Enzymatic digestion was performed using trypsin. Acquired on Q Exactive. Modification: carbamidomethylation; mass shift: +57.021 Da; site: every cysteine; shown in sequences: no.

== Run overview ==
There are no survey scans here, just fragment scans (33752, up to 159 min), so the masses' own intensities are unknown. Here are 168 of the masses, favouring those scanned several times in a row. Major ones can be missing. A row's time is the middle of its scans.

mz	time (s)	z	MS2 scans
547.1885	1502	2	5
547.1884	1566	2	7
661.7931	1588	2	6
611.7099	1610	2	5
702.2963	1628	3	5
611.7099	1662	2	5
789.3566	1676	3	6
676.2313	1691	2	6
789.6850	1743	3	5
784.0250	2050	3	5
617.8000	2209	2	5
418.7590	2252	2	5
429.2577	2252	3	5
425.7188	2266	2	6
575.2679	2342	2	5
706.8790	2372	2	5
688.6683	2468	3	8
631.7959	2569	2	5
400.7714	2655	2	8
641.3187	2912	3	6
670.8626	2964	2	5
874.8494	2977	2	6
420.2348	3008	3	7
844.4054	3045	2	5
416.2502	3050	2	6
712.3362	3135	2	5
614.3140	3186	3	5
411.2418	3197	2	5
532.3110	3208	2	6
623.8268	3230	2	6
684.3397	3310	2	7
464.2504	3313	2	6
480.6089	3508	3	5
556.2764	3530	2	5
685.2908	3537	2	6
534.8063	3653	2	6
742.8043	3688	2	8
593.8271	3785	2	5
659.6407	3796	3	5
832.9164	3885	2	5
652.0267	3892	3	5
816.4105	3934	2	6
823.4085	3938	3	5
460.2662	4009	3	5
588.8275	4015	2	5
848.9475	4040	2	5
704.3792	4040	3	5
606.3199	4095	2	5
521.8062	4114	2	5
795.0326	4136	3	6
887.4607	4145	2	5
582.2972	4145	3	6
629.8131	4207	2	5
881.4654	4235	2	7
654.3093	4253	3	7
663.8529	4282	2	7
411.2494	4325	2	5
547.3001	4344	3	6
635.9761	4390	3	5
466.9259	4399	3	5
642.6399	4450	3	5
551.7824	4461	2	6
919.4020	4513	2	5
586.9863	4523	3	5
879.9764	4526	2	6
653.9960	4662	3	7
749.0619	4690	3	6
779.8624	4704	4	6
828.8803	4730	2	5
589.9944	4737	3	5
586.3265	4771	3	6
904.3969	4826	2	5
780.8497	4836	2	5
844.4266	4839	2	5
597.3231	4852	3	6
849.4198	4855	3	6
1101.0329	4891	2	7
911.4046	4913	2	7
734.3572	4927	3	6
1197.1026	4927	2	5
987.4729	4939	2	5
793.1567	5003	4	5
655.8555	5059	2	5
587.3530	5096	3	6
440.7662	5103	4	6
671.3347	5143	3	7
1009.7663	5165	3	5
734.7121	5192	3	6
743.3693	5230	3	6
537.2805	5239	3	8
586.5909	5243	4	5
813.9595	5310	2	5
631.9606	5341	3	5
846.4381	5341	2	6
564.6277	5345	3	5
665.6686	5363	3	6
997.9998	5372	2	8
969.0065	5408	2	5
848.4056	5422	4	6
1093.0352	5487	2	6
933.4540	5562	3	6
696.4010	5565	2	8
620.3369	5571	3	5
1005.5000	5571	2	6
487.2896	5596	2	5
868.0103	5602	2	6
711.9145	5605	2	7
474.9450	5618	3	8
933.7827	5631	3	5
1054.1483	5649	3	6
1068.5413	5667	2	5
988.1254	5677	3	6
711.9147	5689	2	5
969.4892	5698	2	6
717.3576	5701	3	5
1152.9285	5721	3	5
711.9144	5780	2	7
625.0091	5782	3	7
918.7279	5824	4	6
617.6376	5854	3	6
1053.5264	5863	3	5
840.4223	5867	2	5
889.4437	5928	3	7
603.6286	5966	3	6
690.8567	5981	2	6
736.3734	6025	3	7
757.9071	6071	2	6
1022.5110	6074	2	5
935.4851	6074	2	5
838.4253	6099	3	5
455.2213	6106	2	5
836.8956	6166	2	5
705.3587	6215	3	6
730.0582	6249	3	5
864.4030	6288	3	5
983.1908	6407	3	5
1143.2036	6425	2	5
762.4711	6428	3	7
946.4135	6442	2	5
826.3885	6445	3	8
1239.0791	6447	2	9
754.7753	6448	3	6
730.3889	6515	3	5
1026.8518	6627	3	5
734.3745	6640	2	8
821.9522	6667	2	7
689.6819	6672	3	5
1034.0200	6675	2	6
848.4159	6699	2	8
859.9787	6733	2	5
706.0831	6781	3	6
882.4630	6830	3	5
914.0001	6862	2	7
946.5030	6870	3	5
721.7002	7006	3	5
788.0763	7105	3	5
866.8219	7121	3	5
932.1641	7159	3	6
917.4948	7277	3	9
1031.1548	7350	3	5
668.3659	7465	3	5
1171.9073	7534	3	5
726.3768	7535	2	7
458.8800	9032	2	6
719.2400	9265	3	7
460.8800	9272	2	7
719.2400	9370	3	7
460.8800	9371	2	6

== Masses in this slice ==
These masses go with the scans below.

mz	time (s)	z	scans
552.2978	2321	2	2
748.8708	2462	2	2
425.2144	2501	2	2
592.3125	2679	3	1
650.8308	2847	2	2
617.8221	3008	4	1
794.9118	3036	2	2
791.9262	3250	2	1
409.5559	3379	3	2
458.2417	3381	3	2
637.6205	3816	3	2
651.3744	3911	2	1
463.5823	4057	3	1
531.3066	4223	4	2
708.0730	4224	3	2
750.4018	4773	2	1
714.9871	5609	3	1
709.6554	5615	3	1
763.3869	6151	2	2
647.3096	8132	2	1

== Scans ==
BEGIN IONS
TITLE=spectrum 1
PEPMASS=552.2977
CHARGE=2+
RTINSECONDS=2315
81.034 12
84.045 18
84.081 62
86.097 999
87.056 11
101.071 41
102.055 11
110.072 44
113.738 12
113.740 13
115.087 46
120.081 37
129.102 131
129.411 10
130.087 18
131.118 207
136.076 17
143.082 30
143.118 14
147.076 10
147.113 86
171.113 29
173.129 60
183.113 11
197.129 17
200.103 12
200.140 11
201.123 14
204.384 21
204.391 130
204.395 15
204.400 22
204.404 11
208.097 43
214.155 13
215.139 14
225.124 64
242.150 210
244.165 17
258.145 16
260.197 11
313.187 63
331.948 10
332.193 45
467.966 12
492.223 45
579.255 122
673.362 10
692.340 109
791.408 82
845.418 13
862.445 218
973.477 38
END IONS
Interpretation: IQAVLSCGQK
Probability: 99%
Peak annotations:
- 84.045: imm Q-17
- 84.081: imm K-17
- 86.097: imm L/I
- 101.071: imm Q
- 129.102: y1-18
- 130.087: y1-17
- 143.118: AV-28 internal
- 147.113: y1
- 171.113: AV internal
- 173.129: LS-28 internal
- 183.113: LS-18 internal
- 200.103: QA internal
- 201.123: LS internal
- 214.155: a2
- 225.124: b2-17
- 242.150: b2
- 258.145: y2-17
- 313.187: b3
- 332.193: y3
- 492.223: y4
- 579.255: y5
- 692.340: y6
- 791.408: y7
- 845.418: y8-17
- 862.445: y8
- 973.477: y9-17

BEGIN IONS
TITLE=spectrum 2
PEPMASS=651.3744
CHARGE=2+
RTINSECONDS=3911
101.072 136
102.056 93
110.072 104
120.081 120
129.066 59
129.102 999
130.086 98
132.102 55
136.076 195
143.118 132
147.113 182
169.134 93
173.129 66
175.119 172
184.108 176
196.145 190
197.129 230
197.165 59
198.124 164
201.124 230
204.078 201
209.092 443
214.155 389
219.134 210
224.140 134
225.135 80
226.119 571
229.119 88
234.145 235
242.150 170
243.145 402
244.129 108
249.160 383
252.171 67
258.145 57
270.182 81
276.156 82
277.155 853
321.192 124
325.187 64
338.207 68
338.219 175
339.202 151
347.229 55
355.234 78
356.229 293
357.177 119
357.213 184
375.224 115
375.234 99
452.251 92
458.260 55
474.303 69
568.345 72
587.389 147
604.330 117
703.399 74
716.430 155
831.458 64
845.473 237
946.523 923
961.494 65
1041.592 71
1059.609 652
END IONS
Interpretation: NKLTEELVSIR
Probability: 99%
Peak annotations:
- 102.056: imm E
- 175.119: y1
- 225.135: b2-18
- 226.119: b2-17
- 243.145: b2
- 338.219: b3-18
- 339.202: b3-17
- 356.229: b3
- 375.234: y3
- 474.303: y4
- 587.389: y5
- 716.430: y6
- 845.473: y7
- 946.523: y8
- 1041.592: y9-18
- 1059.609: y9

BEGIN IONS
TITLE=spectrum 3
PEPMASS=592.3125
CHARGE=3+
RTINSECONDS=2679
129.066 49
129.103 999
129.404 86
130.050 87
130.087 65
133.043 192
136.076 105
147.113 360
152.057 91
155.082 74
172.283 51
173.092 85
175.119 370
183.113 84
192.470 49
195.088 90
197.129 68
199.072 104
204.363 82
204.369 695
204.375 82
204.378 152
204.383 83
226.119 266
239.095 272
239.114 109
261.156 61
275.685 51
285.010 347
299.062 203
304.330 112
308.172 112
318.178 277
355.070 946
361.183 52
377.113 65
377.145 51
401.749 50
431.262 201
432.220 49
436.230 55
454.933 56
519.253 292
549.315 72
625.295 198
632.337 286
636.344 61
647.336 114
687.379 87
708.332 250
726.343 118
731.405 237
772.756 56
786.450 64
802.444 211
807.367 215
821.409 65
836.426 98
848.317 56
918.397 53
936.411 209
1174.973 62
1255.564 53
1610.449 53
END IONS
Interpretation: LGHQLATDHAVLSAADR
Probability: 99%
Peak annotations:
- 175.119: y1
- 308.172: b3
- 361.183: y3
- 432.220: y4
- 436.230: b4
- 519.253: y5
- 549.315: b5
- 632.337: y6
- 731.405: y7
- 802.444: y8
- 836.426: b8
Probably mixed in: HTVATDTLECSEIGNK/3 at m/z 592.28, with y1 147.113, b2 239.114, y2 261.156, y3 318.178, y4 431.262, b6 625.295, y6 647.336, b7 726.343, y7 807.367, y8 936.411

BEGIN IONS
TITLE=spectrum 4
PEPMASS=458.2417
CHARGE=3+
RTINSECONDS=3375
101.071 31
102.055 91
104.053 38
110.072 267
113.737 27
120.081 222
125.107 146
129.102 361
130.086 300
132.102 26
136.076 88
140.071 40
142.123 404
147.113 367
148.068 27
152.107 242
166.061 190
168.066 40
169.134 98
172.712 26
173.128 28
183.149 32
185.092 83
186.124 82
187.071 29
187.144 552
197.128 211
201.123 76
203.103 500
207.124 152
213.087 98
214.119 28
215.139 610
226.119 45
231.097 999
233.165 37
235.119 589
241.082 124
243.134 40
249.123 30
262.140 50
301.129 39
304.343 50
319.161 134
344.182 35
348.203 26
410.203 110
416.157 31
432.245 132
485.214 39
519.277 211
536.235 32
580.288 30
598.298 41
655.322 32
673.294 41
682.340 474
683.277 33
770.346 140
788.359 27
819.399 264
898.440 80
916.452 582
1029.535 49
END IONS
Interpretation: LTELPHYSLGDK
Probability: 99%
Peak annotations:
- 102.055: imm E
- 110.072: imm H
- 129.102: y1-18
- 130.086: y1-17
- 136.076: imm Y
- 147.113: y1
- 173.128: SL-28 internal
- 187.144: a2
- 197.128: b2-18
- 201.123: SL internal
- 203.103: TE-28 internal
- 207.124: PH-28 internal
- 213.087: TE-18 internal
- 215.139: b2
- 231.097: TE internal
- 235.119: PH internal
- 243.134: EL internal
- 262.140: y2
- 301.129: HY internal
- 319.161: y3
- 344.182: b3
- 348.203: LPH internal
- 410.203: y7^2
- 432.245: y4
- 485.214: PHYS internal
- 519.277: y5
- 598.298: PHYSL internal
- 655.322: PHYSLG internal
- 682.340: y6
- 819.399: y7
- 898.440: y8-18
- 916.452: y8
- 1029.535: y9

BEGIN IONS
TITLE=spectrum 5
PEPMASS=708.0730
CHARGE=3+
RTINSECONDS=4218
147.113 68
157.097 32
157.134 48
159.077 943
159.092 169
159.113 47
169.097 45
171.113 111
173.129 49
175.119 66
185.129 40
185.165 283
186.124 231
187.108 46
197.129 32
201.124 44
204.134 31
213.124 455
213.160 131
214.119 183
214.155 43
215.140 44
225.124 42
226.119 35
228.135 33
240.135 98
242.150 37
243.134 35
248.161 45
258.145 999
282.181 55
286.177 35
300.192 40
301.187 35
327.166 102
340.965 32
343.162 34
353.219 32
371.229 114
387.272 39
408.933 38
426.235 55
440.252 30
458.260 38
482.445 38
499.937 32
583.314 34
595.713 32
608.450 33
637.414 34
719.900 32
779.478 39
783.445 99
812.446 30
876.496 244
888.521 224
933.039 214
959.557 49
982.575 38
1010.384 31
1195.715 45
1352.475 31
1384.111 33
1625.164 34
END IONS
Interpretation: SAVLSVVAFSPRERIVYTK
Probability: 90%
Peak annotations:
- 147.113: y1
- 159.077: b2
- 159.113: SV-28 internal
- 169.097: SV-18 internal
- 171.113: AV internal
- 173.129: LS-28 internal
- 185.165: VL-28 internal
- 187.108: SV internal
- 201.124: LS internal
- 213.160: VL internal
- 240.135: b3-18
- 248.161: y2
- 258.145: b3
- 282.181: VLS-18 internal
- 286.177: SVV internal
- 300.192: VLS internal
- 353.219: b4-18
- 371.229: b4
- 440.252: b5-18
- 458.260: b5
- 779.478: y6
- 783.445: y13^2
- 876.496: y15^2
- 933.039: y16^2
- 982.575: y17^2

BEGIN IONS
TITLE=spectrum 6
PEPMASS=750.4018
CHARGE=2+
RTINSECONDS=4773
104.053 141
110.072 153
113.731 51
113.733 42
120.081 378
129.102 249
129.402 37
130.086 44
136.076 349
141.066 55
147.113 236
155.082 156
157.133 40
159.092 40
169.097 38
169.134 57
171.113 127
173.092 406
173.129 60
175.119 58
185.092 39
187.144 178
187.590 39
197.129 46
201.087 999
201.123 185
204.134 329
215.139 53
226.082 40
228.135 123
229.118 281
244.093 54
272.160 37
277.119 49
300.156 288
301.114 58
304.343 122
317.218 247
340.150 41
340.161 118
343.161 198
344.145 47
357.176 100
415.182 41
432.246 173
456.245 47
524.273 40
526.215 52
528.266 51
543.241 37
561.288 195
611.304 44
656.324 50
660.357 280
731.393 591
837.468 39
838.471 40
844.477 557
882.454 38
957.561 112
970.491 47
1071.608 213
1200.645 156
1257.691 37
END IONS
Interpretation: AEVENLLAVEDLGK
Probability: 99%
Peak annotations:
- 129.102: y1-18
- 130.086: y1-17
- 147.113: y1
- 171.113: AV internal
- 173.092: a2
- 201.087: b2
- 201.123: EV-28 internal
- 204.134: y2
- 226.082: EN-18 internal
- 228.135: NL internal
- 229.118: EV internal
- 244.093: EN internal
- 272.160: a3
- 300.156: b3
- 317.218: y3
- 343.161: VEN internal
- 344.145: VED internal
- 357.176: ENL internal
- 415.182: AVED internal
- 432.246: y4
- 456.245: VENL internal
- 526.215: b5-17
- 543.241: b5
- 561.288: y5
- 656.324: b6
- 660.357: y6
- 731.393: y7
- 844.477: y8
- 957.561: y9
- 1071.608: y10
- 1200.645: y11

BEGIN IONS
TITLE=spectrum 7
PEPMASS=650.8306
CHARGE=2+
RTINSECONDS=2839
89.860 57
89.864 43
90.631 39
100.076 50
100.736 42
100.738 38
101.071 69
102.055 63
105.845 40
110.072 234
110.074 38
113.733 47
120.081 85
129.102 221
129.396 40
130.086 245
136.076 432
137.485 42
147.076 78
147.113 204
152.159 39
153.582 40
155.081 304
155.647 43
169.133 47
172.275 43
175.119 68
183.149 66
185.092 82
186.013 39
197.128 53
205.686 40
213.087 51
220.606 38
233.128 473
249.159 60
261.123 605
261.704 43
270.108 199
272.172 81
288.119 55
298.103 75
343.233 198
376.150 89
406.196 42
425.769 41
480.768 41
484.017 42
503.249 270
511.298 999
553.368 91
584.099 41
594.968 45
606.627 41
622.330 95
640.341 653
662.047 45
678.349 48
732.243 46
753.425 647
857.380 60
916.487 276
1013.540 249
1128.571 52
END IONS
Interpretation: ATDPYIEPAAPR
Probability: 99%
Peak annotations:
- 102.055: imm E
- 136.076: imm Y
- 155.081: b2-18
- 175.119: y1
- 185.092: DP-28 internal
- 213.087: DP internal
- 233.128: PY-28 internal
- 261.123: PY internal
- 270.108: b3-18
- 272.172: y2
- 288.119: b3
- 376.150: DPY internal
- 406.196: YIE internal
- 503.249: PYIE internal
- 511.298: y5
- 622.330: y6-18
- 640.341: y6
- 753.425: y7
- 916.487: y8
- 1013.540: y9
- 1128.571: y10

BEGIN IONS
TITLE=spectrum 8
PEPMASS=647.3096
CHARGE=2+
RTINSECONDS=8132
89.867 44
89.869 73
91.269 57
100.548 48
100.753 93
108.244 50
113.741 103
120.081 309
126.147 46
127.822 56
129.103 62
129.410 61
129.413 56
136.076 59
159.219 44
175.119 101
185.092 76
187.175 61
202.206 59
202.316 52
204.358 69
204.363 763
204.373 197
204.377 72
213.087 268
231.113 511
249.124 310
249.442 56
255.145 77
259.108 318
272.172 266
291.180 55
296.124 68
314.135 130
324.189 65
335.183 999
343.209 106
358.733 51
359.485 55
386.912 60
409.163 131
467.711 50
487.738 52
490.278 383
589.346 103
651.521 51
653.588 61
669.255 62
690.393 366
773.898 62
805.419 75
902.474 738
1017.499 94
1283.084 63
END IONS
Interpretation: EFDPDTVFAPR
Probability: 99%
Peak annotations:
- 120.081: imm F
- 175.119: y1
- 249.124: a2
- 255.145: y2-17
- 259.108: b2-18
- 272.172: y2
- 296.124: PDT-18 internal
- 314.135: PDT internal
- 343.209: y3
- 490.278: y4
- 589.346: y5
- 690.393: y6
- 805.419: y7
- 902.474: y8
- 1017.499: y9

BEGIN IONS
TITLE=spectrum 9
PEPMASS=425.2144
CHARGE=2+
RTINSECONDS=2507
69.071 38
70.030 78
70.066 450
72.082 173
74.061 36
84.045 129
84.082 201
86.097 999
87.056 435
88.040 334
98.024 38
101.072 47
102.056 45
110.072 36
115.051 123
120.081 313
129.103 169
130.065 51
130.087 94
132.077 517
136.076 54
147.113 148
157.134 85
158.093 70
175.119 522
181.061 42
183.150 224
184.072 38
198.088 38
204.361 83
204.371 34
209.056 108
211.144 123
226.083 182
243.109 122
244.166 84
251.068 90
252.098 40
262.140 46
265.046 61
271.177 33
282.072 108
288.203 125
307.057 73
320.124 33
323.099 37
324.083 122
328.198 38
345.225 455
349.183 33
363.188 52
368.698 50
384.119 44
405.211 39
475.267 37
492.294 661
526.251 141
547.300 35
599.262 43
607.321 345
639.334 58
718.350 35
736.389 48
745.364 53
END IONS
Interpretation: NQDFGIR
Probability: 50%
Runners-up: NQDFGLR (50%)
Peak annotations, taking the likeliest candidate:
- 84.045: imm Q-17
- 86.097: imm L/I
- 87.056: a1
- 88.040: imm D
- 101.072: imm Q
- 120.081: imm F
- 158.093: y1-17
- 175.119: y1
- 226.083: b2-17
- 243.109: b2
- 271.177: y2-17
- 288.203: y2
- 320.124: DFG internal
- 328.198: y3-17
- 345.225: y3
- 475.267: y4-17
- 492.294: y4
- 607.321: y5
- 718.350: y6-17

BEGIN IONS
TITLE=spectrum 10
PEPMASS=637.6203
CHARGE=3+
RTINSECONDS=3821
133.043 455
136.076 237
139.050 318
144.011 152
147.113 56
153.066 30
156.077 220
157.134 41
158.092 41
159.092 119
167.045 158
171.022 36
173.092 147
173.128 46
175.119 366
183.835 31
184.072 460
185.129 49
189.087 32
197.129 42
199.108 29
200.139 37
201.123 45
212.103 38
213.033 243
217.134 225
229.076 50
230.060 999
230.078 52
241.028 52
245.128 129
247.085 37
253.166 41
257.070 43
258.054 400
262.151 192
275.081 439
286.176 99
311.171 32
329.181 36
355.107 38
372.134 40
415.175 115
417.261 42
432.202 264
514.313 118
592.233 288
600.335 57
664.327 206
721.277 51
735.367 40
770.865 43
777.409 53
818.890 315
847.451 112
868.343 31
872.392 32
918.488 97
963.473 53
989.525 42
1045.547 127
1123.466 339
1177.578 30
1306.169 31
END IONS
Interpretation: CNPFLRPGTFECPCR
Probability: 99%
Peak annotations:
- 133.043: a1
- 158.092: y1-17
- 175.119: y1
- 247.085: a2
- 257.070: b2-18
- 258.054: b2-17
- 275.081: b2
- 355.107: b3-17
- 372.134: b3
- 415.175: y3-17
- 417.261: FLR internal
- 432.202: y3
- 514.313: PFLR internal
- 592.233: y4
- 721.277: y5
- 818.890: y13^2
- 868.343: y6
- 1123.466: y9

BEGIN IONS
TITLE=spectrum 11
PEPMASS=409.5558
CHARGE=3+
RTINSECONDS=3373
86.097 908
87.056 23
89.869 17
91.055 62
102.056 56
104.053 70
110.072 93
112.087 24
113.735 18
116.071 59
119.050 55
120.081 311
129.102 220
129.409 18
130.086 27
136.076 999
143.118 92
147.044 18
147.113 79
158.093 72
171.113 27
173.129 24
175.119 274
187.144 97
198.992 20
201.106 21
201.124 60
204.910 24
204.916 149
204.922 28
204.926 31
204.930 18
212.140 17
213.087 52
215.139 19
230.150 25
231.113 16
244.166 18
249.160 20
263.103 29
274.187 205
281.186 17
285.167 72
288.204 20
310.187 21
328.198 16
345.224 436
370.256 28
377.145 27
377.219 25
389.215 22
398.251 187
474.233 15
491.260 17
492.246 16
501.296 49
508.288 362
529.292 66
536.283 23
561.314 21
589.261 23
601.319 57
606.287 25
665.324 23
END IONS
Interpretation: TKFDNLYGIR
Probability: 99%
Peak annotations:
- 86.097: imm L/I
- 87.056: imm N
- 112.087: imm R-17
- 120.081: imm F
- 136.076: imm Y
- 143.118: GI-28 internal
- 158.093: y1-17
- 171.113: GI internal
- 175.119: y1
- 212.140: b2-18
- 230.150: b2
- 263.103: FD internal
- 288.204: y2
- 328.198: y3-17
- 345.224: y3
- 377.145: FDN internal
- 377.219: b3
- 474.233: b4-18
- 491.260: y4-17
- 492.246: b4
- 508.288: y4
- 589.261: b5-17
- 606.287: b5

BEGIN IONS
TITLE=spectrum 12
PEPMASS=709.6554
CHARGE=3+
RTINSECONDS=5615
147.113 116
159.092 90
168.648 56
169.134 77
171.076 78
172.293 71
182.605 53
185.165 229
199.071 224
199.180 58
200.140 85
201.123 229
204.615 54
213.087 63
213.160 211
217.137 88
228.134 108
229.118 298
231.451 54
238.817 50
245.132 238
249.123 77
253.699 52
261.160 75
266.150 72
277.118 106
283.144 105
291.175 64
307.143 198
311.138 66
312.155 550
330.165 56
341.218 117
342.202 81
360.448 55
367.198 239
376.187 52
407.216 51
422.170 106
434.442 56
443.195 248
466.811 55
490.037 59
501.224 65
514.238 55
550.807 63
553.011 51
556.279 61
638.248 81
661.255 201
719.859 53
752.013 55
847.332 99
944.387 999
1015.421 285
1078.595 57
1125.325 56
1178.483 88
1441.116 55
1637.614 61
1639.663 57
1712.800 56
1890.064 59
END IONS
Interpretation: ESLMLVEFYAPWCGHCK
Probability: 99%
Peak annotations:
- 147.113: y1
- 159.092: imm W
- 185.165: LV-28 internal
- 199.071: b2-18
- 201.123: SL internal
- 213.160: LV internal
- 217.137: LM-28 internal
- 229.118: VE internal
- 245.132: LM internal
- 249.123: EF-28 internal
- 277.118: EF internal
- 283.144: FY-28 internal
- 307.143: y2
- 311.138: FY internal
- 312.155: b3-18
- 330.165: b3
- 342.202: LVE internal
- 376.187: VEF internal
- 443.195: b4-18
- 501.224: y4
- 556.279: b5-18
- 638.248: PWCGH internal
- 661.255: y5
- 847.332: y6
- 944.387: y7
- 1015.421: y8
- 1178.483: y9

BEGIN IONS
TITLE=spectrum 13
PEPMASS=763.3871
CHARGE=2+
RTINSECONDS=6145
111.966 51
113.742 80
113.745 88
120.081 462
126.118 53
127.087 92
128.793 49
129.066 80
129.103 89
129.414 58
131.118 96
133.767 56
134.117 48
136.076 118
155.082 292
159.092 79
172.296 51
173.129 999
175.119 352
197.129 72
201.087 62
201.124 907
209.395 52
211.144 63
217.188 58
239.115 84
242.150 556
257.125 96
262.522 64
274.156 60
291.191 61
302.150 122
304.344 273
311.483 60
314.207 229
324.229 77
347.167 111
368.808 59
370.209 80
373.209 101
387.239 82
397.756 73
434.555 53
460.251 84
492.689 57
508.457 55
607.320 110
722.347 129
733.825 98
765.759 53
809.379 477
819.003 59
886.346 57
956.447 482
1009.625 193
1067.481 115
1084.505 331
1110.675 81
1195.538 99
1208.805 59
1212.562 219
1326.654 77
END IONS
Interpretation: SILQQFSDFLGDR
Probability: 99%
Peak annotations:
- 120.081: imm F
- 173.129: a2
- 175.119: y1
- 201.124: b2
- 242.150: LQ internal
- 257.125: QQ internal
- 314.207: b3
- 347.167: y3
- 370.209: LQQ internal
- 460.251: y4
- 607.320: y5
- 722.347: y6
- 809.379: y7
- 956.447: y8
- 1067.481: y9-17
- 1084.505: y9
- 1195.538: y10-17
- 1212.562: y10

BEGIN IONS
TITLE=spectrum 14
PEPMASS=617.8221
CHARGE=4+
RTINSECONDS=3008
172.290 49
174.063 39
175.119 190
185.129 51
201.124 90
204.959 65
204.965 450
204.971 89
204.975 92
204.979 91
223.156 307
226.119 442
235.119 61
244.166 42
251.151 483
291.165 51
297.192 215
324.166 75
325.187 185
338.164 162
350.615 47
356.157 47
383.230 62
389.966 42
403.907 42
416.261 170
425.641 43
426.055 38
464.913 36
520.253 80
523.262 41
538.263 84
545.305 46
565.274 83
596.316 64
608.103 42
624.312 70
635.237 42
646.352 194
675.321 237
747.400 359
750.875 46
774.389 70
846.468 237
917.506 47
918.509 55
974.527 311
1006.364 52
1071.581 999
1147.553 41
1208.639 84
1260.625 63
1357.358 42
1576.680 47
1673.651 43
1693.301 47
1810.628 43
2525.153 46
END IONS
Interpretation: HLEGTHVTANSLHPGAVTTELQR
Probability: 99%
Peak annotations:
- 175.119: y1
- 201.124: VT internal
- 223.156: a2
- 226.119: PGA internal
- 235.119: HP internal
- 251.151: b2
- 325.187: PGAV internal
- 338.164: b6^2
- 416.261: y3
- 520.253: b5-18
- 538.263: b5
- 545.305: y4
- 565.274: b11-18^2
- 596.316: y11-17^2
- 646.352: y5
- 675.321: b6
- 747.400: y6
- 774.389: b7
- 846.468: y7
- 917.506: y8
- 974.527: y9
- 1071.581: y10
- 1147.553: b11
- 1208.639: y11
- 1260.625: b12

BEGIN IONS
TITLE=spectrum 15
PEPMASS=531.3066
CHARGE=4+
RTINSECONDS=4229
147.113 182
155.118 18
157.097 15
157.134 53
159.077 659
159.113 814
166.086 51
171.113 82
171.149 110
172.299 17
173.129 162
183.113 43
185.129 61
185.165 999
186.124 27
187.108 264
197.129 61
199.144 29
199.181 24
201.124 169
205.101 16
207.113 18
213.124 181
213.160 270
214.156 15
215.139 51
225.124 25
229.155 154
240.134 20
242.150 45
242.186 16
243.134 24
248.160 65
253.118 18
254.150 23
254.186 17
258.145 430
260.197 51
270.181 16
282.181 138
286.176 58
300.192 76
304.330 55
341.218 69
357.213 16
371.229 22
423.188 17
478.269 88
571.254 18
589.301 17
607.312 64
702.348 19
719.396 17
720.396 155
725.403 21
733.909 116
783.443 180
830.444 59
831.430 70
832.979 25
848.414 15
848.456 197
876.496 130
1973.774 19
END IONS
The same neutral mass as scan 5, at another charge and at about the same time. Shared peaks include that scan's b2, b3, b4, y1, y2, y13^2 and y15^2.
Interpretation: SAVLSVVAFSPRERIVYTK
Probability: 90%
Peak annotations:
- 147.113: y1
- 159.077: b2
- 240.134: b3-18
- 248.160: y2
- 258.145: b3
- 270.181: VVA internal
- 282.181: VLS-18 internal
- 286.176: SVV internal
- 300.192: VLS internal
- 357.213: SVVA internal
- 371.229: b4
- 725.403: y12-17^2
- 733.909: y12^2
- 783.443: y13^2
- 832.979: y14^2
- 876.496: y15^2

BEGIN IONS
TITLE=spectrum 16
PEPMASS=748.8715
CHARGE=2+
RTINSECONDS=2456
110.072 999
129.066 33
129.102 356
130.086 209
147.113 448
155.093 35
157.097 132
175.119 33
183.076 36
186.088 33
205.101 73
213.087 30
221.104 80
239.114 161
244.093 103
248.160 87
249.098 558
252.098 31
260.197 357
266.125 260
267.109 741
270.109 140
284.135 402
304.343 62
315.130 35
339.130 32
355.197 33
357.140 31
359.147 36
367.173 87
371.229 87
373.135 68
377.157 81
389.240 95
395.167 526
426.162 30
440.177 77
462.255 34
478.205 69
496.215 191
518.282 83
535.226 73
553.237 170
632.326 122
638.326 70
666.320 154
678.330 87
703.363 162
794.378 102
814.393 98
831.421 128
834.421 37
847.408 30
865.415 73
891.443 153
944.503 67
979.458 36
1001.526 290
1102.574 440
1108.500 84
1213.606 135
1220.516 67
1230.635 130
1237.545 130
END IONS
Interpretation: (ac)-SHQTGIQANEELK
Probability: 99%
Peak annotations:
- 110.072: imm H
- 129.102: y1-18
- 130.086: y1-17
- 147.113: y1
- 186.088: AN internal
- 239.114: a2
- 244.093: NE internal
- 249.098: b2-18
- 260.197: y2
- 266.125: HQ internal
- 267.109: b2
- 315.130: ANE internal
- 367.173: a3
- 371.229: y3-18
- 373.135: NEE internal
- 377.157: b3-18
- 389.240: y3
- 395.167: b3
- 478.205: b4-18
- 496.215: b4
- 518.282: y4
- 535.226: b5-18
- 553.237: b5
- 632.326: y5
- 638.326: a6
- 666.320: b6
- 703.363: y6
- 794.378: b7
- 814.393: y7-17
- 831.421: y7
- 847.408: b8-18
- 865.415: b8
- 944.503: y8
- 979.458: b9
- 1001.526: y9
- 1102.574: y10
- 1108.500: b10
- 1213.606: y11-17
- 1220.516: b11-17
- 1230.635: y11
- 1237.545: b11

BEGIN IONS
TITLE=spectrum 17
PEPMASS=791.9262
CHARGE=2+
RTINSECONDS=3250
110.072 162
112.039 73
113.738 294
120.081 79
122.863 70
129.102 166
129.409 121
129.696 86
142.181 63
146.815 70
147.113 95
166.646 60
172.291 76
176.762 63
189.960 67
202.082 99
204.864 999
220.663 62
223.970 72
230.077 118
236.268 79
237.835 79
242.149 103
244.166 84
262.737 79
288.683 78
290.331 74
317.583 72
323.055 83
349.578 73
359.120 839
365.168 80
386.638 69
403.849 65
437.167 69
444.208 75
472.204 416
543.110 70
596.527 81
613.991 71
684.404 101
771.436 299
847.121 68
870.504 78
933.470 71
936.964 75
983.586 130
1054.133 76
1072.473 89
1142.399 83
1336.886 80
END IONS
Interpretation: (ac)-SNDLQIVSPNTKPK
Probability: 99%
Peak annotations:
- 129.102: y1-18
- 147.113: y1
- 244.166: y2
- 359.120: b3
- 444.208: a4
- 472.204: b4
- 684.404: y6
- 771.436: y7
- 870.504: y8
- 983.586: y9

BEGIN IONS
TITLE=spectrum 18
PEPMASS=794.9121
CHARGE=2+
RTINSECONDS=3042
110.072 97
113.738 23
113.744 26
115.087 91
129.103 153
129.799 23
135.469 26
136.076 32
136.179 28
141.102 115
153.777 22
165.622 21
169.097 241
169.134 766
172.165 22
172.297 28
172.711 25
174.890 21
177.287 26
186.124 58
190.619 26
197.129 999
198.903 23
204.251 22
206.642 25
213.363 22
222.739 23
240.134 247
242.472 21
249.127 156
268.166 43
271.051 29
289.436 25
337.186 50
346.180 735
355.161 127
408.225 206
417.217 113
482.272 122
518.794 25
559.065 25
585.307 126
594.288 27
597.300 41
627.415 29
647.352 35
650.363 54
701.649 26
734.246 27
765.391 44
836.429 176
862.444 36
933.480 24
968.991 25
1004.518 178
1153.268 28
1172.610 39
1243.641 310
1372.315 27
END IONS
Interpretation: GGKPEQPAAPAPAAPVM
Probability: 99%
Peak annotations:
- 240.134: PAA internal
- 249.127: y2
- 268.166: APV internal
- 337.186: PAAP internal
- 346.180: y3
- 355.161: PEQ internal
- 408.225: PAAPA internal
- 417.217: y4
- 585.307: y6
- 594.288: PEQPAA internal
- 597.300: b6
- 765.391: b8
- 836.429: b9
- 933.480: b10
- 1004.518: b11
- 1172.610: b13
- 1243.641: b14

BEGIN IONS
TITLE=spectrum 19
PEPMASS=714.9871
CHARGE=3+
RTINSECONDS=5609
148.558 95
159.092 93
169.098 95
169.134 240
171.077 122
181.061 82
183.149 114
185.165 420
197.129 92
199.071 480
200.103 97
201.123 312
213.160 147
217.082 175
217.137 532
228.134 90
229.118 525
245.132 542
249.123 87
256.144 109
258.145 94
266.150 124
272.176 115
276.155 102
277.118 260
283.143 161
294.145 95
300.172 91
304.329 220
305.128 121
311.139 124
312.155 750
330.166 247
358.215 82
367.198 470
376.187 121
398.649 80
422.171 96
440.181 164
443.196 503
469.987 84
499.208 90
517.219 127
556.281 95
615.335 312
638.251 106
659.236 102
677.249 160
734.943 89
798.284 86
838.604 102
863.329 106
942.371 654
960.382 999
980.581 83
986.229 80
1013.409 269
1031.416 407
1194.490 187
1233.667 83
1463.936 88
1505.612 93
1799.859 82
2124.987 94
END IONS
Relative to scan 12, this peptide measures about 16.00 Da heavier. Recurring here: scan 12's b3. Shifted by that mass: scan 12's y4 to 517.219, y5 to 677.249, y6 to 863.329, y7 to 960.382, y8 to 1031.416.
Interpretation: ESLMLVEFYAPWCGH(ox)CK
Probability: 60%
Peak annotations:
- 159.092: imm W
- 199.071: b2-18
- 217.082: b2
- 312.155: b3-18
- 330.166: b3
- 358.215: LML internal
- 376.187: VEF internal
- 422.171: EFY-18 internal
- 440.181: EFY internal
- 443.196: b4-18
- 499.208: y4-18
- 517.219: y4
- 556.281: b5-18
- 677.249: y5
- 863.329: y6
- 960.382: y7
- 1031.416: y8
- 1194.490: y9

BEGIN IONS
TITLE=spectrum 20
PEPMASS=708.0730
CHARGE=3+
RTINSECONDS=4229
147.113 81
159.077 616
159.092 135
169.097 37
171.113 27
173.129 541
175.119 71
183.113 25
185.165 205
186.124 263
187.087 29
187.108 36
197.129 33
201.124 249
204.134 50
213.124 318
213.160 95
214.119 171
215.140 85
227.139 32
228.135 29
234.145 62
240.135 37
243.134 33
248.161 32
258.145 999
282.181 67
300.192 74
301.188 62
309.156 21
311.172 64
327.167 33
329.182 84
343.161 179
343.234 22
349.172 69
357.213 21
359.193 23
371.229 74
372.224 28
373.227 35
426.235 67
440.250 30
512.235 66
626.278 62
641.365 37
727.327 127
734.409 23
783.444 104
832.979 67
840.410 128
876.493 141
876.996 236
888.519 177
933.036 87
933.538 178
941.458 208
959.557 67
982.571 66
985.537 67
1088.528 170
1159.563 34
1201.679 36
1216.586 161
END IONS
The same precursor as scan 5 and at about the same time. Shared peaks include scan 5's b3, b4, y1, y2, y13^2, y15^2, y16^2 and y17^2.
Interpretation: SAVLSVVAFSPRERIVYTK
Probability: 90%
Peak annotations:
- 147.113: y1
- 159.077: b2
- 240.135: b3-18
- 248.161: y2
- 258.145: b3
- 282.181: VLS-18 internal
- 300.192: VLS internal
- 343.234: a4
- 357.213: SVVA internal
- 371.229: b4
- 440.250: b5-18
- 783.444: y13^2
- 832.979: y14^2
- 876.493: y15^2
- 876.996: y15^2 iso1
- 933.036: y16^2
- 933.538: y16^2 iso1
- 982.571: y17^2

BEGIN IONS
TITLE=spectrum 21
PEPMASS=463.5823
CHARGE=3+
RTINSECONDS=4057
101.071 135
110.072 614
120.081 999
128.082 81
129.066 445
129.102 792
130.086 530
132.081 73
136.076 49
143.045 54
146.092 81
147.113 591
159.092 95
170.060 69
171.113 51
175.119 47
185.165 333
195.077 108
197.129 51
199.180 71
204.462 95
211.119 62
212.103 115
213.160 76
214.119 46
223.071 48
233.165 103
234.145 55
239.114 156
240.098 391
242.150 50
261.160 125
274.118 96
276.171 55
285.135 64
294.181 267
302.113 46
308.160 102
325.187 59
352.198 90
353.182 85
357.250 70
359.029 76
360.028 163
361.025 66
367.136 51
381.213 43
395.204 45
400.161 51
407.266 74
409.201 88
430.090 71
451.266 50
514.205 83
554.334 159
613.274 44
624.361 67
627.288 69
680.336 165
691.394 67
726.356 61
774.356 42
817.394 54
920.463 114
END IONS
Interpretation: QQLVNDHFLFK
Probability: 99%
Peak annotations:
- 101.071: a1
- 110.072: imm H
- 120.081: imm F
- 129.102: y1-18
- 130.086: y1-17
- 147.113: y1
- 185.165: LV-28 internal
- 213.160: LV internal
- 214.119: VN internal
- 233.165: FL-28 internal
- 239.114: b2-18
- 240.098: b2-17
- 242.150: QL internal
- 261.160: FL internal
- 276.171: y2-18
- 285.135: HF internal
- 294.181: y2
- 352.198: b3-18
- 353.182: b3-17
- 367.136: NDH internal
- 395.204: y6-17^2
- 400.161: DHF internal
- 407.266: y3
- 409.201: b7-18^2
- 451.266: b4-18
- 514.205: NDHF internal
- 554.334: y4
- 680.336: b6-18
- 691.394: y5
- 817.394: b7-18
- 920.463: y7

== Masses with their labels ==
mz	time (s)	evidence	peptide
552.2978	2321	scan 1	IQAVLSCGQK
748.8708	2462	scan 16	(ac)-SHQTGIQANEELK
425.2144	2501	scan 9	NQDFGIR (I or L uncertain)
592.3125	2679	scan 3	LGHQLATDHAVLSAADR
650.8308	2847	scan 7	ATDPYIEPAAPR
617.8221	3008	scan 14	HLEGTHVTANSLHPGAVTTELQR
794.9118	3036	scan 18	GGKPEQPAAPAPAAPVM
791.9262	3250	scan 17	(ac)-SNDLQIVSPNTKPK
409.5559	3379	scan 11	TKFDNLYGIR
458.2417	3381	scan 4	LTELPHYSLGDK
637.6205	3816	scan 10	CNPFLRPGTFECPCR
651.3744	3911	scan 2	NKLTEELVSIR
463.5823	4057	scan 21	QQLVNDHFLFK
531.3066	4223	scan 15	SAVLSVVAFSPRERIVYTK
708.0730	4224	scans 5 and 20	SAVLSVVAFSPRERIVYTK
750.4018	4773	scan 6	AEVENLLAVEDLGK
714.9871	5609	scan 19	ESLMLVEFYAPWCGH(ox)CK (uncertain)
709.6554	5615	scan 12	ESLMLVEFYAPWCGHCK
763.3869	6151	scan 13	SILQQFSDFLGDR
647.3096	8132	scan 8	EFDPDTVFAPR